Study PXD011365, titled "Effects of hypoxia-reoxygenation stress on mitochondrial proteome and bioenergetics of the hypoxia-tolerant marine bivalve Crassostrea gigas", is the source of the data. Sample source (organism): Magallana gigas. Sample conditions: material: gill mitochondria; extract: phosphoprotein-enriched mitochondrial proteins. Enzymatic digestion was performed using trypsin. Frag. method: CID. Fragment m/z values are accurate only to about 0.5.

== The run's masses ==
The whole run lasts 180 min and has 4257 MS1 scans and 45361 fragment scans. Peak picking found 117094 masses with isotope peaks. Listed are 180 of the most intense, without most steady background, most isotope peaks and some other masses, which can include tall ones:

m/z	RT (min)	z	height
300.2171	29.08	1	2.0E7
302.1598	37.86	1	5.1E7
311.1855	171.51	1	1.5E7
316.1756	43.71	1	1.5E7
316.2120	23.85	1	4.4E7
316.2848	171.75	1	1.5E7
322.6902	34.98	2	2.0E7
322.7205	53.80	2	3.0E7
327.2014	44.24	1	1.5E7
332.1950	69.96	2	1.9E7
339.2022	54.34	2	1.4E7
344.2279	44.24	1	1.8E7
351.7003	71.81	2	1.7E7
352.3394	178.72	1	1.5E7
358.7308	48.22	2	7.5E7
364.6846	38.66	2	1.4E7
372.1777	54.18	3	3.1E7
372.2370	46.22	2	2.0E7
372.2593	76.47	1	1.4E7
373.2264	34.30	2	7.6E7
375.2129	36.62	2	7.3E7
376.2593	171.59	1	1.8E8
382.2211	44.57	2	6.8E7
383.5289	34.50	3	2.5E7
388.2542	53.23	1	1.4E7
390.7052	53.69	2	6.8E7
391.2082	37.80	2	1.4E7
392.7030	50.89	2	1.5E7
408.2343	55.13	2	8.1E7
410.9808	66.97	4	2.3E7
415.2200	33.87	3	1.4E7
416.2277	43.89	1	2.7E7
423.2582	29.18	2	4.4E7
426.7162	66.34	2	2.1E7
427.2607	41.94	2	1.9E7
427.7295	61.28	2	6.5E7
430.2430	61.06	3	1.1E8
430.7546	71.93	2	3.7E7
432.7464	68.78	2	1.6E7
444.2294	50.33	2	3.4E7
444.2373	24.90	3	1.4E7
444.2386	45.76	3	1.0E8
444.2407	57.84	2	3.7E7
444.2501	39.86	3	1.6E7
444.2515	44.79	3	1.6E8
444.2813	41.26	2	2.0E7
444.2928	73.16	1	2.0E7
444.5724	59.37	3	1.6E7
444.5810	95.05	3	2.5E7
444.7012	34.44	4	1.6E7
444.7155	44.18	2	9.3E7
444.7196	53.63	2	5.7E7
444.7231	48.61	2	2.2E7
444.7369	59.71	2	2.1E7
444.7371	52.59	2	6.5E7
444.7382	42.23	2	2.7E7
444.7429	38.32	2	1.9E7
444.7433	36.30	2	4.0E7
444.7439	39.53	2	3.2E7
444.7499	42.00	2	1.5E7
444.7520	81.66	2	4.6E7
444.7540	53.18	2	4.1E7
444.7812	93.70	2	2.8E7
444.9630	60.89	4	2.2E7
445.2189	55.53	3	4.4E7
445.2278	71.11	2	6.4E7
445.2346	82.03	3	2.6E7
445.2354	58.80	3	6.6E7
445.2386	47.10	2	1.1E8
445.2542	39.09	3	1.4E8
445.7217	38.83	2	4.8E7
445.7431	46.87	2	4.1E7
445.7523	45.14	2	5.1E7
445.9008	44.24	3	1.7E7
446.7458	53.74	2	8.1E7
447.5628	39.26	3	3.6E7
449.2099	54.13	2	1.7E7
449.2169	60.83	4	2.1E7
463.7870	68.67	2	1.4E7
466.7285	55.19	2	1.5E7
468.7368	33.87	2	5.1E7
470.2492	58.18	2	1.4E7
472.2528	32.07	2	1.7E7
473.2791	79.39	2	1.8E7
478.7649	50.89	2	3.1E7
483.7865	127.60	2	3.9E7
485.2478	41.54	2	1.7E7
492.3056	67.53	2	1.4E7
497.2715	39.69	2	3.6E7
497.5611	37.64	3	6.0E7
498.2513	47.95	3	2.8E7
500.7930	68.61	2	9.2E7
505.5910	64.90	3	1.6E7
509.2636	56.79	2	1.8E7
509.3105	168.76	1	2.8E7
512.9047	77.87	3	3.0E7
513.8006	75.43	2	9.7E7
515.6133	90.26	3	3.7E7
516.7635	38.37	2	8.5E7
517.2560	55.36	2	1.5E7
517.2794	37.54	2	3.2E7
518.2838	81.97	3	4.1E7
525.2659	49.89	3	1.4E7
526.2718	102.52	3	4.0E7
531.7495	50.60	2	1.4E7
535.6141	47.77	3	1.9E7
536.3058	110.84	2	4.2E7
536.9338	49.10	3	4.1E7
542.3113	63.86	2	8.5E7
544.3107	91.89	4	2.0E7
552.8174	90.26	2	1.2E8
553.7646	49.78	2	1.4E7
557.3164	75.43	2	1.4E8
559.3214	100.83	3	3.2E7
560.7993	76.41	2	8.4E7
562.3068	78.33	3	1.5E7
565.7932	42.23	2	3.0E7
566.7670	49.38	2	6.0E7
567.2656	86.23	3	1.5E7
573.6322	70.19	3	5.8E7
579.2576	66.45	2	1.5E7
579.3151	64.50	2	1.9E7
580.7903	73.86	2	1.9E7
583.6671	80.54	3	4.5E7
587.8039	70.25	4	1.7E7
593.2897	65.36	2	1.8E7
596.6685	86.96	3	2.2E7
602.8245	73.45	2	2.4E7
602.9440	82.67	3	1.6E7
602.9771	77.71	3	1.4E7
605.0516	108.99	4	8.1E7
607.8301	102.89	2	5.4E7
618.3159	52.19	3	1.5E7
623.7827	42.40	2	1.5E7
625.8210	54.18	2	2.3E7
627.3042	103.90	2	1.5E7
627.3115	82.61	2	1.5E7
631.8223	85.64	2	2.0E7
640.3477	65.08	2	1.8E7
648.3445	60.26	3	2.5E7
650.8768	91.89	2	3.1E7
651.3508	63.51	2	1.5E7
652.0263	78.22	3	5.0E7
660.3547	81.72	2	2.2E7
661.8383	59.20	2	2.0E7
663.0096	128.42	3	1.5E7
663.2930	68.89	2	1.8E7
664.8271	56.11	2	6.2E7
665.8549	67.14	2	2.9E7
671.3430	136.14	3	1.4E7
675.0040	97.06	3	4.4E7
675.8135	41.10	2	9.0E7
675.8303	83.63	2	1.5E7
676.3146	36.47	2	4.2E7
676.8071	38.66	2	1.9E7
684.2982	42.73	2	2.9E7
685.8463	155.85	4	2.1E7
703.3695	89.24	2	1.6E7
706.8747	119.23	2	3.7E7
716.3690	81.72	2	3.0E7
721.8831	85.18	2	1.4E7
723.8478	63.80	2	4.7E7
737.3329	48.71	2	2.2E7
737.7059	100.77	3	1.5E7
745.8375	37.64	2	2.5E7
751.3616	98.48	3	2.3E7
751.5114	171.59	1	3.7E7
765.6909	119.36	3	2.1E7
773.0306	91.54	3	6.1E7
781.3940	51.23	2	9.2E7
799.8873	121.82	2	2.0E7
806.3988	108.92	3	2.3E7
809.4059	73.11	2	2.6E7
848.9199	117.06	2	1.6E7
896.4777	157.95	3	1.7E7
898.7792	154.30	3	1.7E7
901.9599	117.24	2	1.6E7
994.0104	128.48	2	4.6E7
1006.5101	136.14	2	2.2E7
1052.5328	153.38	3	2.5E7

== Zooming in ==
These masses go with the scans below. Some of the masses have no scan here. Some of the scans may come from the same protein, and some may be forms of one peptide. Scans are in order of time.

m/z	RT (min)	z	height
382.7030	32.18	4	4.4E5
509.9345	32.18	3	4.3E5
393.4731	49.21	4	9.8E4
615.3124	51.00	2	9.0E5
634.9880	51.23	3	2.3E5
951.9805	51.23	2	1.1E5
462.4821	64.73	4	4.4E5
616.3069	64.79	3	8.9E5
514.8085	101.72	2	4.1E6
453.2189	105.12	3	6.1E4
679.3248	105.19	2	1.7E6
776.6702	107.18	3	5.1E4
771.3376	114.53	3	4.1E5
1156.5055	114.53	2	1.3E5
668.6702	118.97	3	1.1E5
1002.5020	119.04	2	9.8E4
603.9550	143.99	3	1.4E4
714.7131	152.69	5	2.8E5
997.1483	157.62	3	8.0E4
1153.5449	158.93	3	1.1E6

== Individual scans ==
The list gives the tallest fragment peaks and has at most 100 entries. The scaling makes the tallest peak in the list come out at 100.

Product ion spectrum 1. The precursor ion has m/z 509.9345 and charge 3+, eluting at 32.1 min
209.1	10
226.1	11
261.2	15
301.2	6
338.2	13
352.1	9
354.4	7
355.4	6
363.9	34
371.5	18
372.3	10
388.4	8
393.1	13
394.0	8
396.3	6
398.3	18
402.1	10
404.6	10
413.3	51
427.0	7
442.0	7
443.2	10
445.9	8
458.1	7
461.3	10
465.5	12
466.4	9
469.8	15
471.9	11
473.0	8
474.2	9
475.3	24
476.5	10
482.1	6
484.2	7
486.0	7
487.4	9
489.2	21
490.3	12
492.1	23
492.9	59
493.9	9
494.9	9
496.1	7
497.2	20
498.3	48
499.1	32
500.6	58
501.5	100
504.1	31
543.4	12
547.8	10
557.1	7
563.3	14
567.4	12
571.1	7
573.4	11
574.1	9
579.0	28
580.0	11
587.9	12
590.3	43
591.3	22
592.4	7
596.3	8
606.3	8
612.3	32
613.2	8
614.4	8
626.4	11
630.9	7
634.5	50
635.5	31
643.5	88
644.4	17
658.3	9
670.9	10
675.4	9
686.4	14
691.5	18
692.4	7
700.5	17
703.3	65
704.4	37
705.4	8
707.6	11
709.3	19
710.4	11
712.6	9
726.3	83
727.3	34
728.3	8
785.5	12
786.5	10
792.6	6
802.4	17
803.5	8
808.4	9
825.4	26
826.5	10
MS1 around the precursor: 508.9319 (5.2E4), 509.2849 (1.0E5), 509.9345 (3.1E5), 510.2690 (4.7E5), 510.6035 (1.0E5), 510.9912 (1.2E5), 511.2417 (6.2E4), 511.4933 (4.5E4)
Candidates:
1. NKEAFIVNDVHNK, probability 99%
From: NADAR domain-containing protein (A0A8W8JEP3, Magallana gigas)
Peak identities:
261.2: y2
352.1: b6++
363.9: y6++
413.3: y7++
443.2: b4
469.8: y8++
497.2: y4
504.1: precursor-H2O+++
543.4: y9++
579.0: y10++
590.3: b5
591.3: b5 M+1
612.3: y5
613.2: y5 M+1
634.5: b11++
643.5: y11++
691.5: b12++
703.3: b6
704.4: b6 M+1
707.6: y12++
726.3: y6
727.3: y6 M+1
802.4: b7
803.5: b7 M+1
825.4: y7
826.5: y7 M+1

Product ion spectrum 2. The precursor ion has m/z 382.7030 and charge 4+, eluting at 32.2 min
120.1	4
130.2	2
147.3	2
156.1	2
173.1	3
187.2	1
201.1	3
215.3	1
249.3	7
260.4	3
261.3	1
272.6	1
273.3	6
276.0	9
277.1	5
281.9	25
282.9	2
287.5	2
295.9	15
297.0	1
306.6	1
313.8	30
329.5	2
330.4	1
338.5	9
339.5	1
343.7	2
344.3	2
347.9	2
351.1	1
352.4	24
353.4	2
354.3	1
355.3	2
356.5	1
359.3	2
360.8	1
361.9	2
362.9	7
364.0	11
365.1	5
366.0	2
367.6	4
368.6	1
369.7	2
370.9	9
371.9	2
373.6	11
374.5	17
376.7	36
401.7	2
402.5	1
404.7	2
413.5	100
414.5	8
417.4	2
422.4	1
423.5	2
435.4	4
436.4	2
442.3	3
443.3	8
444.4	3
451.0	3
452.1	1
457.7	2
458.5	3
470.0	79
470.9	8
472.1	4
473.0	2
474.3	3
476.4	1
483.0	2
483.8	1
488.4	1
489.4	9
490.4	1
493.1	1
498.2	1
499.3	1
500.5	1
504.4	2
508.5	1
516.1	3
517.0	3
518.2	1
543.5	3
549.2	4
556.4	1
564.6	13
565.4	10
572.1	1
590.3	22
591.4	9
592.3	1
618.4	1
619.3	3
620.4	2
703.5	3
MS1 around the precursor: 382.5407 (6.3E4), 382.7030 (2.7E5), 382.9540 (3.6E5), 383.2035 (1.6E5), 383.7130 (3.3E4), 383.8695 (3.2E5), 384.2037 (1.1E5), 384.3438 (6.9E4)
Same neutral mass as scan 1, at another charge and at about the same time. Shared peaks include that scan's b4, b5, b6++, y6++, y7++, y8++ and y9++.
Candidates:
1. NKEAFIVNDVHNK, probability 99%
From: NADAR domain-containing protein (A0A8W8JEP3, Magallana gigas)
Peak identities:
120.1: imm. F
276.0: y7+++
295.9: b5++
313.8: y8+++
352.4: b6++
364.0: y6++
413.5: y7++
443.3: b4
470.0: y8++
543.5: y9++
590.3: b5
591.4: b5 M+1

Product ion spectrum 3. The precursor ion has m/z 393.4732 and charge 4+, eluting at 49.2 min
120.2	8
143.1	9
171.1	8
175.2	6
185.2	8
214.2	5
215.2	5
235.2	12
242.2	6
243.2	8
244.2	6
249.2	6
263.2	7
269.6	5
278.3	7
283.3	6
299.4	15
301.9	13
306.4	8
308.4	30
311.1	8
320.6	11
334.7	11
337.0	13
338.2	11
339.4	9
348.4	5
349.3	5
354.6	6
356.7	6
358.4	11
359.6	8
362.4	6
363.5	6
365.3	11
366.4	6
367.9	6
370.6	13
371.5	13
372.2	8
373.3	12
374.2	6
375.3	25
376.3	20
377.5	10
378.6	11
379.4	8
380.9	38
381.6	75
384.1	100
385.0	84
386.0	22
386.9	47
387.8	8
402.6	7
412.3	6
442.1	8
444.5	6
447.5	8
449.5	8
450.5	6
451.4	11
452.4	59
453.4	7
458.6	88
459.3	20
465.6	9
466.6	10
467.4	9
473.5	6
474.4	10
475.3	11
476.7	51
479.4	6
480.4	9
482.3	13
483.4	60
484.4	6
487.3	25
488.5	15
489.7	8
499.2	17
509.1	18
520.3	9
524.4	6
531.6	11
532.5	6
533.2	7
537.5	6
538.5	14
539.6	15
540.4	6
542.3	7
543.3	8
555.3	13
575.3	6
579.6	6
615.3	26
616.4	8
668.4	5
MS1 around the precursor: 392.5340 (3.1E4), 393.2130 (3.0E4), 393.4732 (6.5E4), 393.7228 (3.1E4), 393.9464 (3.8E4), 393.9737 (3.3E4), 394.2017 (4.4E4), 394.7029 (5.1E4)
Candidates: unidentified

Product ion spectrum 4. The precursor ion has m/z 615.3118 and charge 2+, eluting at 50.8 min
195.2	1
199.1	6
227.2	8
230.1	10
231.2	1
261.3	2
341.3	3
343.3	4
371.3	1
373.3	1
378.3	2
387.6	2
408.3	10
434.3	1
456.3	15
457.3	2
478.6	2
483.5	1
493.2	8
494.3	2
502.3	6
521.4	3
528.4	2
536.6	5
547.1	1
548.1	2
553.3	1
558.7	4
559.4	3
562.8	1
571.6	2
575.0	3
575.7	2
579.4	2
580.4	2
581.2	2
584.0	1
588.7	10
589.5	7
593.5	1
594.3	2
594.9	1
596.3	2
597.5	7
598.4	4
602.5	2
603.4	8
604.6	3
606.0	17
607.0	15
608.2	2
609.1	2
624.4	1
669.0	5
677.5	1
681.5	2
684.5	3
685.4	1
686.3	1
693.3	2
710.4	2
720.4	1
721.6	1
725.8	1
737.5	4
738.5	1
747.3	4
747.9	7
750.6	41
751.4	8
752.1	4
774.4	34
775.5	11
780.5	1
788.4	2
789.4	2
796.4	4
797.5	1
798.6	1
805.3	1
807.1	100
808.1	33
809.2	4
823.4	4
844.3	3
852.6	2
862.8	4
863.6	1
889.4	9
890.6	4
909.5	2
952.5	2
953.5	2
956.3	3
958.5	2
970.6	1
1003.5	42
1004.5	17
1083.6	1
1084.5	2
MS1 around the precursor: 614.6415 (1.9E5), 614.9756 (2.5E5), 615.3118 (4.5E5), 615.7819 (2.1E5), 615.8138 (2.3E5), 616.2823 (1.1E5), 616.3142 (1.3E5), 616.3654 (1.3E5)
Candidates:
1. IINDPALDC(cam)AK, probability 99%
From: NADAR domain-containing protein (A0A8W8JEP3, Magallana gigas)
Peak identities:
199.1: a2
227.2: b2
341.3: b3
456.3: b4
457.3: b4 M+1
493.2: y4
494.3: y4 M+1
502.3: y9++
558.7: y10++
606.0: precursor-H2O++
737.5: b7
738.5: b7 M+1
774.4: y7
775.5: y7 M+1
889.4: y8
890.6: y8 M+1
1003.5: y9
1004.5: y9 M+1

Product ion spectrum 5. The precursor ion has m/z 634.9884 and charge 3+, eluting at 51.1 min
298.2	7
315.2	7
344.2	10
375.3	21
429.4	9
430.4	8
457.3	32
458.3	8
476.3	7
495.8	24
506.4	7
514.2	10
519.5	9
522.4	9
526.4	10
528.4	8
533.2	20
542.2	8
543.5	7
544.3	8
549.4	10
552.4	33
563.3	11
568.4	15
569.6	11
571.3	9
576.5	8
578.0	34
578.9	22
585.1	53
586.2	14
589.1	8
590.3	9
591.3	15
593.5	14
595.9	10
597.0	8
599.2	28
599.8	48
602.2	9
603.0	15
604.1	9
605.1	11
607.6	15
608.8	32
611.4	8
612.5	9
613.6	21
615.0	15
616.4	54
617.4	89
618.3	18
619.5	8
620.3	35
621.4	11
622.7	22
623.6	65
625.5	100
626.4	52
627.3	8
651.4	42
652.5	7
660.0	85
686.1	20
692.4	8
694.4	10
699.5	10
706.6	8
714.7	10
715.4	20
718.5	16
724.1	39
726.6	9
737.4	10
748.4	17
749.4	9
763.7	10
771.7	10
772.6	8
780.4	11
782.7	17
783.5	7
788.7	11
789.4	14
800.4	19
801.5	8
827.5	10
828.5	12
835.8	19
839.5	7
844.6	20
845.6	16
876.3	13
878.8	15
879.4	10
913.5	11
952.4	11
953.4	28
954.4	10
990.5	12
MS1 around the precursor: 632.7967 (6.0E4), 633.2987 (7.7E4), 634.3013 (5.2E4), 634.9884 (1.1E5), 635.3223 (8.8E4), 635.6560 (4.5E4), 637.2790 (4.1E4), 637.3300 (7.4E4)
Candidates:
1. SQQIQSQLNQQSGDITK, probability 99%
From: Uncharacterized protein (A0A8W8KMN9, Magallana gigas)
Peak identities:
344.2: b3 or y3-NH3
457.3: b4 or b8++
476.3: y4
495.8: y9++
514.2: b9++
533.2: y5
543.5: y10-H2O++
552.4: y10++
585.1: b5
586.2: b5 M+1
616.4: y11++
620.3: y6
621.4: y6 M+1
660.0: y12++
686.1: b12++
724.1: y13++
748.4: y7
749.4: y7 M+1
780.4: y14++
800.4: b7
801.5: b7 M+1
828.5: b15++
844.6: y15++
876.3: y8
913.5: b8
990.5: y9

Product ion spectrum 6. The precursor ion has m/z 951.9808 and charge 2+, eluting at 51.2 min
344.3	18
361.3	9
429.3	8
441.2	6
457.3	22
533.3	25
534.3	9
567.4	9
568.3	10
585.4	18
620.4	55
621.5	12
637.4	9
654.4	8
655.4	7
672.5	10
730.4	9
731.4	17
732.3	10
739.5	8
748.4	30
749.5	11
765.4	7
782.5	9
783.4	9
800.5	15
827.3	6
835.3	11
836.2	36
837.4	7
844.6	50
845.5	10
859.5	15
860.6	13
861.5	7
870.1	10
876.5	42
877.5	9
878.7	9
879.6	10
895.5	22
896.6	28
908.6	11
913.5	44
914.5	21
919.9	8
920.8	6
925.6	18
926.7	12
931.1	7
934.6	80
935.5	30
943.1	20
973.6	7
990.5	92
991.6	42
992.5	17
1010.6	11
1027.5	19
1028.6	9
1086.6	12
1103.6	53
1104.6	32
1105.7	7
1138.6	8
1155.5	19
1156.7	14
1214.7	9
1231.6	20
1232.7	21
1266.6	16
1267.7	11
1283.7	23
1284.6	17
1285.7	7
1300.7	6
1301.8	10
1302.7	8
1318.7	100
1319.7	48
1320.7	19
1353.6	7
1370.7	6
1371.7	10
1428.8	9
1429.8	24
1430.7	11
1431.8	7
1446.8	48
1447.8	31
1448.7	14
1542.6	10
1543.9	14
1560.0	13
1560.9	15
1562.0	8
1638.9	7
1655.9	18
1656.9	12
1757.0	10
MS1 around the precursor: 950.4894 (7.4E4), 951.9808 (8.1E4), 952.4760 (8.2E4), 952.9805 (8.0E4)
Same neutral mass as scan 5, at another charge and at about the same time. Recurring here: that scan's b7, b8, y5, y6, y7, y8, y9 and y15++.
Candidates:
1. SQQIQSQLNQQSGDITK, probability 99%
From: Uncharacterized protein (A0A8W8KMN9, Magallana gigas)
Peak identities:
344.3: b3 or y3-NH3
361.3: y3
429.3: a4
457.3: b4
533.3: y5
534.3: y5 M+1
567.4: b5-H2O
568.3: b5-NH3
585.4: b5
620.4: y6
621.5: y6 M+1
654.4: b6-H2O
672.5: b6
730.4: y7-H2O
731.4: y7-NH3
748.4: y7
749.5: y7 M+1
782.5: b7-H2O
800.5: b7
844.6: y15++
876.5: y8
877.5: y8 M+1
895.5: b8-H2O
896.6: b8-NH3
908.6: y16++
913.5: b8
914.5: b8 M+1
943.1: precursor-H2O++
973.6: y9-NH3
990.5: y9
991.6: y9 M+1
1010.6: b9-NH3
1027.5: b9
1028.6: b9 M+1
1103.6: y10
1104.6: y10 M+1
1138.6: b10-NH3
1155.5: b10
1156.7: b10 M+1
1231.6: y11
1266.6: b11-NH3
1267.7: b11-NH3 M+1
1283.7: b11
1284.6: b11 M+1
1300.7: y12-H2O
1318.7: y12
1319.7: y12 M+1
1353.6: b12-NH3
1370.7: b12
1429.8: y13-NH3
1430.7: y13-NH3 M+1
1446.8: y13
1447.8: y13 M+1
1542.6: b14
1638.9: b15-NH3
1655.9: b15
1656.9: b15 M+1
1757.0: b16

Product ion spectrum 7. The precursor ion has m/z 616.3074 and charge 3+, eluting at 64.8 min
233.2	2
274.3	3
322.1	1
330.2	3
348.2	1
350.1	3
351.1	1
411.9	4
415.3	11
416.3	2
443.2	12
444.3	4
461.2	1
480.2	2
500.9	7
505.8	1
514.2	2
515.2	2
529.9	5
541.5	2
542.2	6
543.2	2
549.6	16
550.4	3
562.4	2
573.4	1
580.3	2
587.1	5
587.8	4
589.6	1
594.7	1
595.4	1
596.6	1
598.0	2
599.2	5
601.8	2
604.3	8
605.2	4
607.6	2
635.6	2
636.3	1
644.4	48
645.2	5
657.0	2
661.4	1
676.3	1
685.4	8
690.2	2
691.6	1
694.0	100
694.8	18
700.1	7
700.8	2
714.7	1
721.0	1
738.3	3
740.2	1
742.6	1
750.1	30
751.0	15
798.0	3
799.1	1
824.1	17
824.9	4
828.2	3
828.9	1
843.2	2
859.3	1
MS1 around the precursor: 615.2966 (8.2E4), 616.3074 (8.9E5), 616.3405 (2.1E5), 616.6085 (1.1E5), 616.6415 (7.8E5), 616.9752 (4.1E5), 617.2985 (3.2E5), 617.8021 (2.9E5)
Candidates:
1. EAFIVNDVHNKEFER, probability 99%
From: NADAR domain-containing protein (A0A8W8JEP3, Magallana gigas)
Peak identities:
330.2: b3-H2O
411.9: y6++
443.2: b4-H2O
444.3: b4-H2O M+1
529.9: y8++
542.2: b5-H2O
543.2: b5-H2O M+1
549.6: y13+++
644.4: y10++
694.0: y11++
750.1: y12++
824.1: y13++

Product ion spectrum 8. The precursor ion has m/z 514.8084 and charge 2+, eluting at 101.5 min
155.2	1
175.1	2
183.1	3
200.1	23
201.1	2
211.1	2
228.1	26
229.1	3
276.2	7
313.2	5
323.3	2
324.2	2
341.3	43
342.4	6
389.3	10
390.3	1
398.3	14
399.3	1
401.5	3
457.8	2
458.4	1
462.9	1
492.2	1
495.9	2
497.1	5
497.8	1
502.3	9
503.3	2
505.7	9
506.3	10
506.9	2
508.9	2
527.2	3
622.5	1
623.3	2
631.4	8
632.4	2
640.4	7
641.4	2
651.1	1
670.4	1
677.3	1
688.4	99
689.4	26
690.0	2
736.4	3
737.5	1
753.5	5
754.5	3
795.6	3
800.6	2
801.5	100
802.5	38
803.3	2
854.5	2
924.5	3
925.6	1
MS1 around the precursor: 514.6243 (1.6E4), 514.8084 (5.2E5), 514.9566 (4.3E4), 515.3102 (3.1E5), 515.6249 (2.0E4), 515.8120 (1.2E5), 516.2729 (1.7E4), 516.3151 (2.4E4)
Candidates:
1. NLLGEILTR, probability 99%
From: NADAR domain-containing protein (A0A8W8JEP3, Magallana gigas)
Peak identities:
175.1: y1
200.1: a2
228.1: b2
276.2: y2
313.2: a3
323.3: b3-H2O
341.3: b3
389.3: y3
390.3: y3 M+1
398.3: b4
399.3: b4 M+1
457.8: y8++
502.3: y4
503.3: y4 M+1
505.7: precursor-H2O++
527.2: b5
631.4: y5
632.4: y5 M+1
640.4: b6
641.4: b6 M+1
688.4: y6
689.4: y6 M+1
736.4: b7-NH3
737.5: b7-NH3 M+1
753.5: b7
754.5: b7 M+1
801.5: y7
802.5: y7 M+1
854.5: b8

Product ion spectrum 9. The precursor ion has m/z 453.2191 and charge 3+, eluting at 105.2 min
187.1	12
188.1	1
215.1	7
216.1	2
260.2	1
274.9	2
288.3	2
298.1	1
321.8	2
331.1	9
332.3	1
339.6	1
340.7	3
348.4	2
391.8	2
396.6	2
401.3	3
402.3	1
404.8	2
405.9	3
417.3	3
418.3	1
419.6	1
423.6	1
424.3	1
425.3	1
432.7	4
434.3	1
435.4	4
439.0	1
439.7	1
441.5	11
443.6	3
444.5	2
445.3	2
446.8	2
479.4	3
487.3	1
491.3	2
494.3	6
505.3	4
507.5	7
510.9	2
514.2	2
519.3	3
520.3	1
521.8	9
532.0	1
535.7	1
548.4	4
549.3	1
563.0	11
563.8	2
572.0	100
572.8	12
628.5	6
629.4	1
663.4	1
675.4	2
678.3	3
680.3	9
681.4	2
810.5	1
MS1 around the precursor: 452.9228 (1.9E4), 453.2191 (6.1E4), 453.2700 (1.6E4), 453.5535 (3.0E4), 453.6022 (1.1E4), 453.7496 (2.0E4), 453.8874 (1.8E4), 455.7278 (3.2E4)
Candidates:
1. ESVFSQWYPSK, probability 99%
From: NADAR domain-containing protein (A0A8W8JEP3, Magallana gigas)
Peak identities:
331.1: y3
340.7: y5++
432.7: b7++
494.3: y4
505.3: b8-H2O++
521.8: y8++
563.0: b9++
678.3: b6
680.3: y5
681.4: y5 M+1

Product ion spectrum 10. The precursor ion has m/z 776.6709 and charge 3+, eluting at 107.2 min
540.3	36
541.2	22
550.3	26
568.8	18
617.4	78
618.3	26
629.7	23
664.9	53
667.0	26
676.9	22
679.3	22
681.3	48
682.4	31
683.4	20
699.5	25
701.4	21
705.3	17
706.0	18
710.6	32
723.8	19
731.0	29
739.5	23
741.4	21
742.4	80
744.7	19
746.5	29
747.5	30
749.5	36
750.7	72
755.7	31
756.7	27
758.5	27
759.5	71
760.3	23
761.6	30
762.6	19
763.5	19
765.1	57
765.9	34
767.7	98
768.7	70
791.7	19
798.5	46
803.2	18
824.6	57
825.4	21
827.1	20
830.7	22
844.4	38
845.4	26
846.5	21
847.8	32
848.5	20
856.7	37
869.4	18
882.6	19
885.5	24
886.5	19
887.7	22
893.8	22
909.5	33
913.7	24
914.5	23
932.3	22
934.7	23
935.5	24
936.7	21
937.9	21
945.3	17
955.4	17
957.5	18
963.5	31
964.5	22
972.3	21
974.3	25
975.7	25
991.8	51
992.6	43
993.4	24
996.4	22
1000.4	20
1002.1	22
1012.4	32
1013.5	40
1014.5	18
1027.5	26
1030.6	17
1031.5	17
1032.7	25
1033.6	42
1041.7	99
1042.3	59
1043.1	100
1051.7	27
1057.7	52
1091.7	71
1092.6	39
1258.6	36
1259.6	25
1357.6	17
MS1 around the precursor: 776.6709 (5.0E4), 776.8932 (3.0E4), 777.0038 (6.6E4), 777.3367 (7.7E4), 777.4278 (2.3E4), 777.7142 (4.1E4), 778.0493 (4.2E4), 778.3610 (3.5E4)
Candidates:
1. FVVDGVEYSC(cam)AEQYMM(ox)QQK, probability 90%
2. FVVDGVEYSC(cam)AEQYM(ox)MQQK, probability 5%
From: NADAR domain-containing protein (A0A8W8JEP3, Magallana gigas)
Peak identities for the first candidate:
550.3: y4
617.4: b6
618.3: b6 M+1
667.0: y10++
681.3: y5
710.6: y11++
746.5: b7
824.6: b14++
844.4: y6
845.4: y6 M+1
856.7: y13++
909.5: b8
934.7: y15++
963.5: b16++
972.3: y7
991.8: y16++
996.4: b9
1027.5: b17++
1041.7: y17++
1091.7: b18++

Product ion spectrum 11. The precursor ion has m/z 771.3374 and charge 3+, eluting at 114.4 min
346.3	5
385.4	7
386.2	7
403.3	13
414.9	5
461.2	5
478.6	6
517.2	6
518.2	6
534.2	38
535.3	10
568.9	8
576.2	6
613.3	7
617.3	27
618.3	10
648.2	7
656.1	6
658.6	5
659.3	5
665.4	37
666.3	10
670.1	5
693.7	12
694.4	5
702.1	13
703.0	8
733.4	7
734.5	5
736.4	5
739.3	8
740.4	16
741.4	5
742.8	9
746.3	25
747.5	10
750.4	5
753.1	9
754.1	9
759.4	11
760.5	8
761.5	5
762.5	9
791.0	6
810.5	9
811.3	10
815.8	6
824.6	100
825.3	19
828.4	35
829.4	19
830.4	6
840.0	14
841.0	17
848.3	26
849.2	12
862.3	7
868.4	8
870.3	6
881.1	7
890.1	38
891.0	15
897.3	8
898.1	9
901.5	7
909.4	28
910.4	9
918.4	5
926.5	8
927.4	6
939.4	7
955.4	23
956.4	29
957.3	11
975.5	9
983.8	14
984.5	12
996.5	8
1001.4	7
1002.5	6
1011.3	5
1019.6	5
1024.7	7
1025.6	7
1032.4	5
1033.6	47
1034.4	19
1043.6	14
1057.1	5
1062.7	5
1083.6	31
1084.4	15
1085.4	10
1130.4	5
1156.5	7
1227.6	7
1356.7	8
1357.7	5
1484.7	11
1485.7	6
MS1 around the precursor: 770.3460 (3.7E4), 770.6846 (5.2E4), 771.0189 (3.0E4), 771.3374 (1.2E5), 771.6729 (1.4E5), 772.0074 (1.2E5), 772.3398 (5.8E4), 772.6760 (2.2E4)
Against scan 10, the neutral mass is about 16.00 Da lighter. The peaks in common include that scan's b6, b7, b8, b9 and b14++. Moved by the same mass, divided by the ion's charge: scan 10's b16++ to 955.4, b18++ to 1083.6, y4 to 534.2, y5 to 665.4, y6 to 828.4.
Candidates:
1. FVVDGVEYSC(cam)AEQYMMQQK, probability 99%
From: NADAR domain-containing protein (A0A8W8JEP3, Magallana gigas)
Peak identities:
346.3: b3
403.3: y3
461.2: b4
517.2: y4-NH3
518.2: b5
534.2: y4
535.3: y4 M+1
617.3: b6
618.3: b6 M+1
665.4: y5
666.3: y5 M+1
702.1: y11++
742.8: b13++
746.3: b7
747.5: b7 M+1
811.3: y6-NH3
824.6: b14++
828.4: y6
829.4: y6 M+1
848.3: y13++
890.1: b15++
898.1: y14++
909.4: b8
910.4: b8 M+1
926.5: y15++
939.4: y7-NH3
955.4: b16++
956.4: y7
957.3: y7 M+1
983.8: y16++
996.5: b9
1033.6: y17++
1083.6: b18++
1227.6: b11
1356.7: b12
1357.7: b12 M+1
1484.7: b13
1485.7: b13 M+1

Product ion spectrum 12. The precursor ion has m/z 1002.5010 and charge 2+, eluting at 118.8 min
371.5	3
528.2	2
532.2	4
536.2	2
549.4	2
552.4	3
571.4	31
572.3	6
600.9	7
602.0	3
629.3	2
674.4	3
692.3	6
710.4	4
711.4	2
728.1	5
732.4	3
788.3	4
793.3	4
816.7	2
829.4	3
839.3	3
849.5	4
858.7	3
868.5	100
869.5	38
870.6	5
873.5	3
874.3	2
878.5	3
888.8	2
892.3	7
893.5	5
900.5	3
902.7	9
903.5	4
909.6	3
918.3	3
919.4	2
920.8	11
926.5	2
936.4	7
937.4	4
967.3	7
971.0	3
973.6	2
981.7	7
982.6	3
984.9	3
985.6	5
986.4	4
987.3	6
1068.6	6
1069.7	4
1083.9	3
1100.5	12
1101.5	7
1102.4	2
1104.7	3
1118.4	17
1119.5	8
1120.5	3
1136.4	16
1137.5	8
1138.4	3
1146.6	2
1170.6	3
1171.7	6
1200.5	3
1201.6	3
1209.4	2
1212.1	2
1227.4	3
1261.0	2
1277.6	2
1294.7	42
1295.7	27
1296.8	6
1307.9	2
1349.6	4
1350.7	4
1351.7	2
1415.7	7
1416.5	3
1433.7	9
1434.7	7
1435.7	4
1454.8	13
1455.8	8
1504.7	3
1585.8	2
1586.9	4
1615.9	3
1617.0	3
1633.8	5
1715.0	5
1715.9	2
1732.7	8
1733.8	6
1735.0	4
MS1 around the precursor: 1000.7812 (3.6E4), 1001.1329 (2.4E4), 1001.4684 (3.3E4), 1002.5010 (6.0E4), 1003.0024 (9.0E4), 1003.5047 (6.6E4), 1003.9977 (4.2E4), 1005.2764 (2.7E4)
Candidates:
1. SISMMC(cam)PESIPTVSIVPR, probability 99%
From: NADAR domain-containing protein (A0A8W8JEP3, Magallana gigas)
Peak identities:
532.2: b5-H2O
571.4: y5
572.3: y5 M+1
692.3: b6-H2O
710.4: b6
711.4: b6 M+1
868.5: y8
869.5: y8 M+1
902.7: y16++
918.3: b8-H2O
919.4: b8-H2O M+1
936.4: b8
937.4: b8 M+1
981.7: y9
982.6: y9 M+1
1068.6: y10
1069.7: y10 M+1
1118.4: b10-H2O
1119.5: b10-H2O M+1
1136.4: b10
1137.5: b10 M+1
1294.7: y12
1295.7: y12 M+1
1415.7: b13-H2O
1416.5: b13-H2O M+1
1433.7: b13
1434.7: b13 M+1
1454.8: y13
1455.8: y13 M+1
1585.8: y14
1633.8: b15

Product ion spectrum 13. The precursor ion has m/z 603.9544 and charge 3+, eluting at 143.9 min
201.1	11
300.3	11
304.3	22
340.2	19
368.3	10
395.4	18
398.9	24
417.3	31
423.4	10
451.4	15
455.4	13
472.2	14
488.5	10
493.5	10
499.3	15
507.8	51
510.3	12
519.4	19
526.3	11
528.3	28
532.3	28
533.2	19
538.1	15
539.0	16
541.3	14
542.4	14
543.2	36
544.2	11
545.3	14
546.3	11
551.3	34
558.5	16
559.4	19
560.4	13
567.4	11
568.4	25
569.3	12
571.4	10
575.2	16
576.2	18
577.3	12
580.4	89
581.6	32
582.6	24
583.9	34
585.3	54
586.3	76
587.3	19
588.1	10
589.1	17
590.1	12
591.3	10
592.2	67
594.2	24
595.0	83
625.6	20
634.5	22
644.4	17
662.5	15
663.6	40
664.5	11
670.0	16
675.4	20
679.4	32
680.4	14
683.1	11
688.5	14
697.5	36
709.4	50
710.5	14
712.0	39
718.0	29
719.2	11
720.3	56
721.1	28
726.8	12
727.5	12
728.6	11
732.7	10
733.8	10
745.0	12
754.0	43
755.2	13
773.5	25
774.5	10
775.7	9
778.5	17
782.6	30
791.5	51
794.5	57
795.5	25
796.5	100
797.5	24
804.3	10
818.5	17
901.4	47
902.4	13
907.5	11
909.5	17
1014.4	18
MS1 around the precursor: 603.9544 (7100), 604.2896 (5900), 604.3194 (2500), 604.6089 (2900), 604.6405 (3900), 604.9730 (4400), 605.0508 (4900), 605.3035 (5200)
Candidates:
1. DLENATEQLSEYLER, probability 99%
From: RBR-type E3 ubiquitin transferase (A0A8W8I140, Magallana gigas)
Peak identities:
304.3: y2
340.2: b3-H2O
417.3: y3
451.4: b8++
455.4: y7++
472.2: b4
507.8: b9++
519.4: y8++
543.2: b5
544.2: b5 M+1
551.3: b10++
580.4: y4
583.9: y9++
634.5: y10++
644.4: b6
670.0: y11++
697.5: b12++
709.4: y5
710.5: y5 M+1
726.8: y12++
754.0: b13++
791.5: y13++
796.5: y6
797.5: y6 M+1
818.5: b14++
901.4: b8
902.4: b8 M+1
909.5: y7
1014.4: b9

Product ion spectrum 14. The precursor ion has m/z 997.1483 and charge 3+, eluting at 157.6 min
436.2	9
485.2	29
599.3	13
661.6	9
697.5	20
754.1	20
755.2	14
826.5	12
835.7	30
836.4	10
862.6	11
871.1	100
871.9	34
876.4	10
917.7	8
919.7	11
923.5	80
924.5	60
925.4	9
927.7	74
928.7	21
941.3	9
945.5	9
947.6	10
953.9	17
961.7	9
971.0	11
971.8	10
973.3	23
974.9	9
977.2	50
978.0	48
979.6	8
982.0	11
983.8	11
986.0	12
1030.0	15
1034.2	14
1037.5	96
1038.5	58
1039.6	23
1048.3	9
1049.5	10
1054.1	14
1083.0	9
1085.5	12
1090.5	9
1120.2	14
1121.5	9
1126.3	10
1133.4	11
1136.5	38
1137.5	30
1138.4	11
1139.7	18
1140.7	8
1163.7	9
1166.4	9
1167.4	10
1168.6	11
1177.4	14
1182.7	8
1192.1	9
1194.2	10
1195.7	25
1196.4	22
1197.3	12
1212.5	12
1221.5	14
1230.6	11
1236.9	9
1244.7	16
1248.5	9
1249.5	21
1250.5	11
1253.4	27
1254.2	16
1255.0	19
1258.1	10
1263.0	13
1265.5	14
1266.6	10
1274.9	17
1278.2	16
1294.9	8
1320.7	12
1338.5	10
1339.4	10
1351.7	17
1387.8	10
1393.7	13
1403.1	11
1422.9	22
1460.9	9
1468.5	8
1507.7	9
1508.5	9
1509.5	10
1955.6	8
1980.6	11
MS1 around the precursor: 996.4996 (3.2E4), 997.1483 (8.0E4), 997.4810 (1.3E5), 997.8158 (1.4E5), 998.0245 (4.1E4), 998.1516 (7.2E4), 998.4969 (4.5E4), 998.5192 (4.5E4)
Candidates:
1. NAEAVGDSC(cam)MMVGALYALVNPAGVYFAAK, probability 99%
From: Uncharacterized protein (CGI_10021394, K1S2H0, Magallana gigas)
Peak identities:
436.2: y4
485.2: b5
599.3: y5
697.5: b14++
754.1: b15++
826.5: y8
835.7: b16++
871.1: b17++
923.5: y9
924.5: y9 M+1
927.7: b18++
977.2: b19++
1034.2: b20++
1037.5: y10
1038.5: y10 M+1
1136.5: y11
1137.5: y11 M+1
1166.4: b11
1167.4: y22++
1196.4: b24++
1248.5: b12-NH3
1249.5: y12
1250.5: y12 M+1
1253.4: y24++
1265.5: b12
1266.6: b12 M+1
1320.7: y13
1338.5: y26++
1393.7: b14 or y27-H2O++
1403.1: y27++

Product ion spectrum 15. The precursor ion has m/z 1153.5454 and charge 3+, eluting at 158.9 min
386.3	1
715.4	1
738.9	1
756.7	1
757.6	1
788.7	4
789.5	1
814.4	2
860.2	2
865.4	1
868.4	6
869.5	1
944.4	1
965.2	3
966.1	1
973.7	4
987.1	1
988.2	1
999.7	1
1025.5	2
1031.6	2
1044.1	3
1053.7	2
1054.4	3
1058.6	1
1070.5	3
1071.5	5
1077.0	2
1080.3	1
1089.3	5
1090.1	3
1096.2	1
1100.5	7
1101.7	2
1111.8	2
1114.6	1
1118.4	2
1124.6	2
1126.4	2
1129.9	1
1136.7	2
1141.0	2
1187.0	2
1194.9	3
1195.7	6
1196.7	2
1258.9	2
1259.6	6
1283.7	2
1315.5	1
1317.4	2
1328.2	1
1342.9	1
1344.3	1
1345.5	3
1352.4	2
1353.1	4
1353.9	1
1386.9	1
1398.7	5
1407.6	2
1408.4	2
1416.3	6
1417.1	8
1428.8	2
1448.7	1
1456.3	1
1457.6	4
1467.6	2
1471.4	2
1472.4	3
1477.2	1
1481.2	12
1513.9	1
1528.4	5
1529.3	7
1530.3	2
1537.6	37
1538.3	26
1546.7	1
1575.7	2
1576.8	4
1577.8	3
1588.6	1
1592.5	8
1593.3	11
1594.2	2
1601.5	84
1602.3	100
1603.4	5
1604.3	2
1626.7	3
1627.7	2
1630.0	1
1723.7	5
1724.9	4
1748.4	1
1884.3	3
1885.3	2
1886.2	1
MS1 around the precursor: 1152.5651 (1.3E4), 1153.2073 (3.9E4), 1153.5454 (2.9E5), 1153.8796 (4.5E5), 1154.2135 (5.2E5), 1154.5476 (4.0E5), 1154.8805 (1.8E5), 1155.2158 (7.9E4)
Candidates:
1. GIDGGFGSDC(cam)LVHLFC(cam)PLC(cam)ALVQDAQEIQPAA, probability 99%
From: Uncharacterized protein (CGI_10021394, K1S2H0, Magallana gigas)
Peak identities:
868.4: b16++
973.7: b18++
1053.7: b19++
1070.5: y10
1089.3: b20++
1416.3: b26++
1537.6: b28++
1575.7: b15
1592.5: b29-H2O++
1601.5: b29++
1626.7: y15
1627.7: y15 M+1
1723.7: y16
1724.9: y16 M+1

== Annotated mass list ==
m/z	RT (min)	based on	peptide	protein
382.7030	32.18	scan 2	NKEAFIVNDVHNK	NADAR domain-containing protein (A0A8W8JEP3)
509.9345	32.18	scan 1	NKEAFIVNDVHNK	NADAR domain-containing protein (A0A8W8JEP3)
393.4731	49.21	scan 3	unlabelled	-
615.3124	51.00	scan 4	IINDPALDC(cam)AK	NADAR domain-containing protein (A0A8W8JEP3)
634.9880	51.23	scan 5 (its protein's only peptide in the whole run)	SQQIQSQLNQQSGDITK	Uncharacterized protein (A0A8W8KMN9) (rests on one peptide)
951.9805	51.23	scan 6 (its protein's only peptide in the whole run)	SQQIQSQLNQQSGDITK	Uncharacterized protein (A0A8W8KMN9) (rests on one peptide)
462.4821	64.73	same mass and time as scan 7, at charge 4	EAFIVNDVHNKEFER	NADAR domain-containing protein (A0A8W8JEP3)
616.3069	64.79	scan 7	EAFIVNDVHNKEFER	NADAR domain-containing protein (A0A8W8JEP3)
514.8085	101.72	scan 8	NLLGEILTR	NADAR domain-containing protein (A0A8W8JEP3)
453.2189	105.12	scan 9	ESVFSQWYPSK	NADAR domain-containing protein (A0A8W8JEP3)
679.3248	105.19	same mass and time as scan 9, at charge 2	ESVFSQWYPSK	NADAR domain-containing protein (A0A8W8JEP3)
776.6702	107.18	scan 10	FVVDGVEYSC(cam)AEQYMM(ox)QQK (site uncertain)	NADAR domain-containing protein (A0A8W8JEP3)
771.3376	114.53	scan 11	FVVDGVEYSC(cam)AEQYMMQQK	NADAR domain-containing protein (A0A8W8JEP3)
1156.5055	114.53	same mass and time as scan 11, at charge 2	FVVDGVEYSC(cam)AEQYMMQQK	NADAR domain-containing protein (A0A8W8JEP3)
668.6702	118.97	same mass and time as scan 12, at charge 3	SISMMC(cam)PESIPTVSIVPR	NADAR domain-containing protein (A0A8W8JEP3)
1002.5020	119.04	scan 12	SISMMC(cam)PESIPTVSIVPR	NADAR domain-containing protein (A0A8W8JEP3)
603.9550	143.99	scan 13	DLENATEQLSEYLER	RBR-type E3 ubiquitin transferase (A0A8W8I140)
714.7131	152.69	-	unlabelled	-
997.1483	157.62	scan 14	NAEAVGDSC(cam)MMVGALYALVNPAGVYFAAK	Uncharacterized protein (K1S2H0)
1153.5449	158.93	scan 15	GIDGGFGSDC(cam)LVHLFC(cam)PLC(cam)ALVQDAQEIQPAA	Uncharacterized protein (K1S2H0)

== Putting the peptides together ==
- Scans 1, 2, 4, 7, 8, 9, 10, 11 and 12: 7 peptides of NADAR domain-containing protein (A0A8W8JEP3, Magallana gigas). These scans cover residues 36-53, 122-132, 300-316, 350-379 and 481-489 of its 498 residues.
- Scans 14 and 15: 2 peptides of Uncharacterized protein (CGI_10021394, K1S2H0, Magallana gigas). These scans cover residues 32-60 and 144-175 of its 183 residues.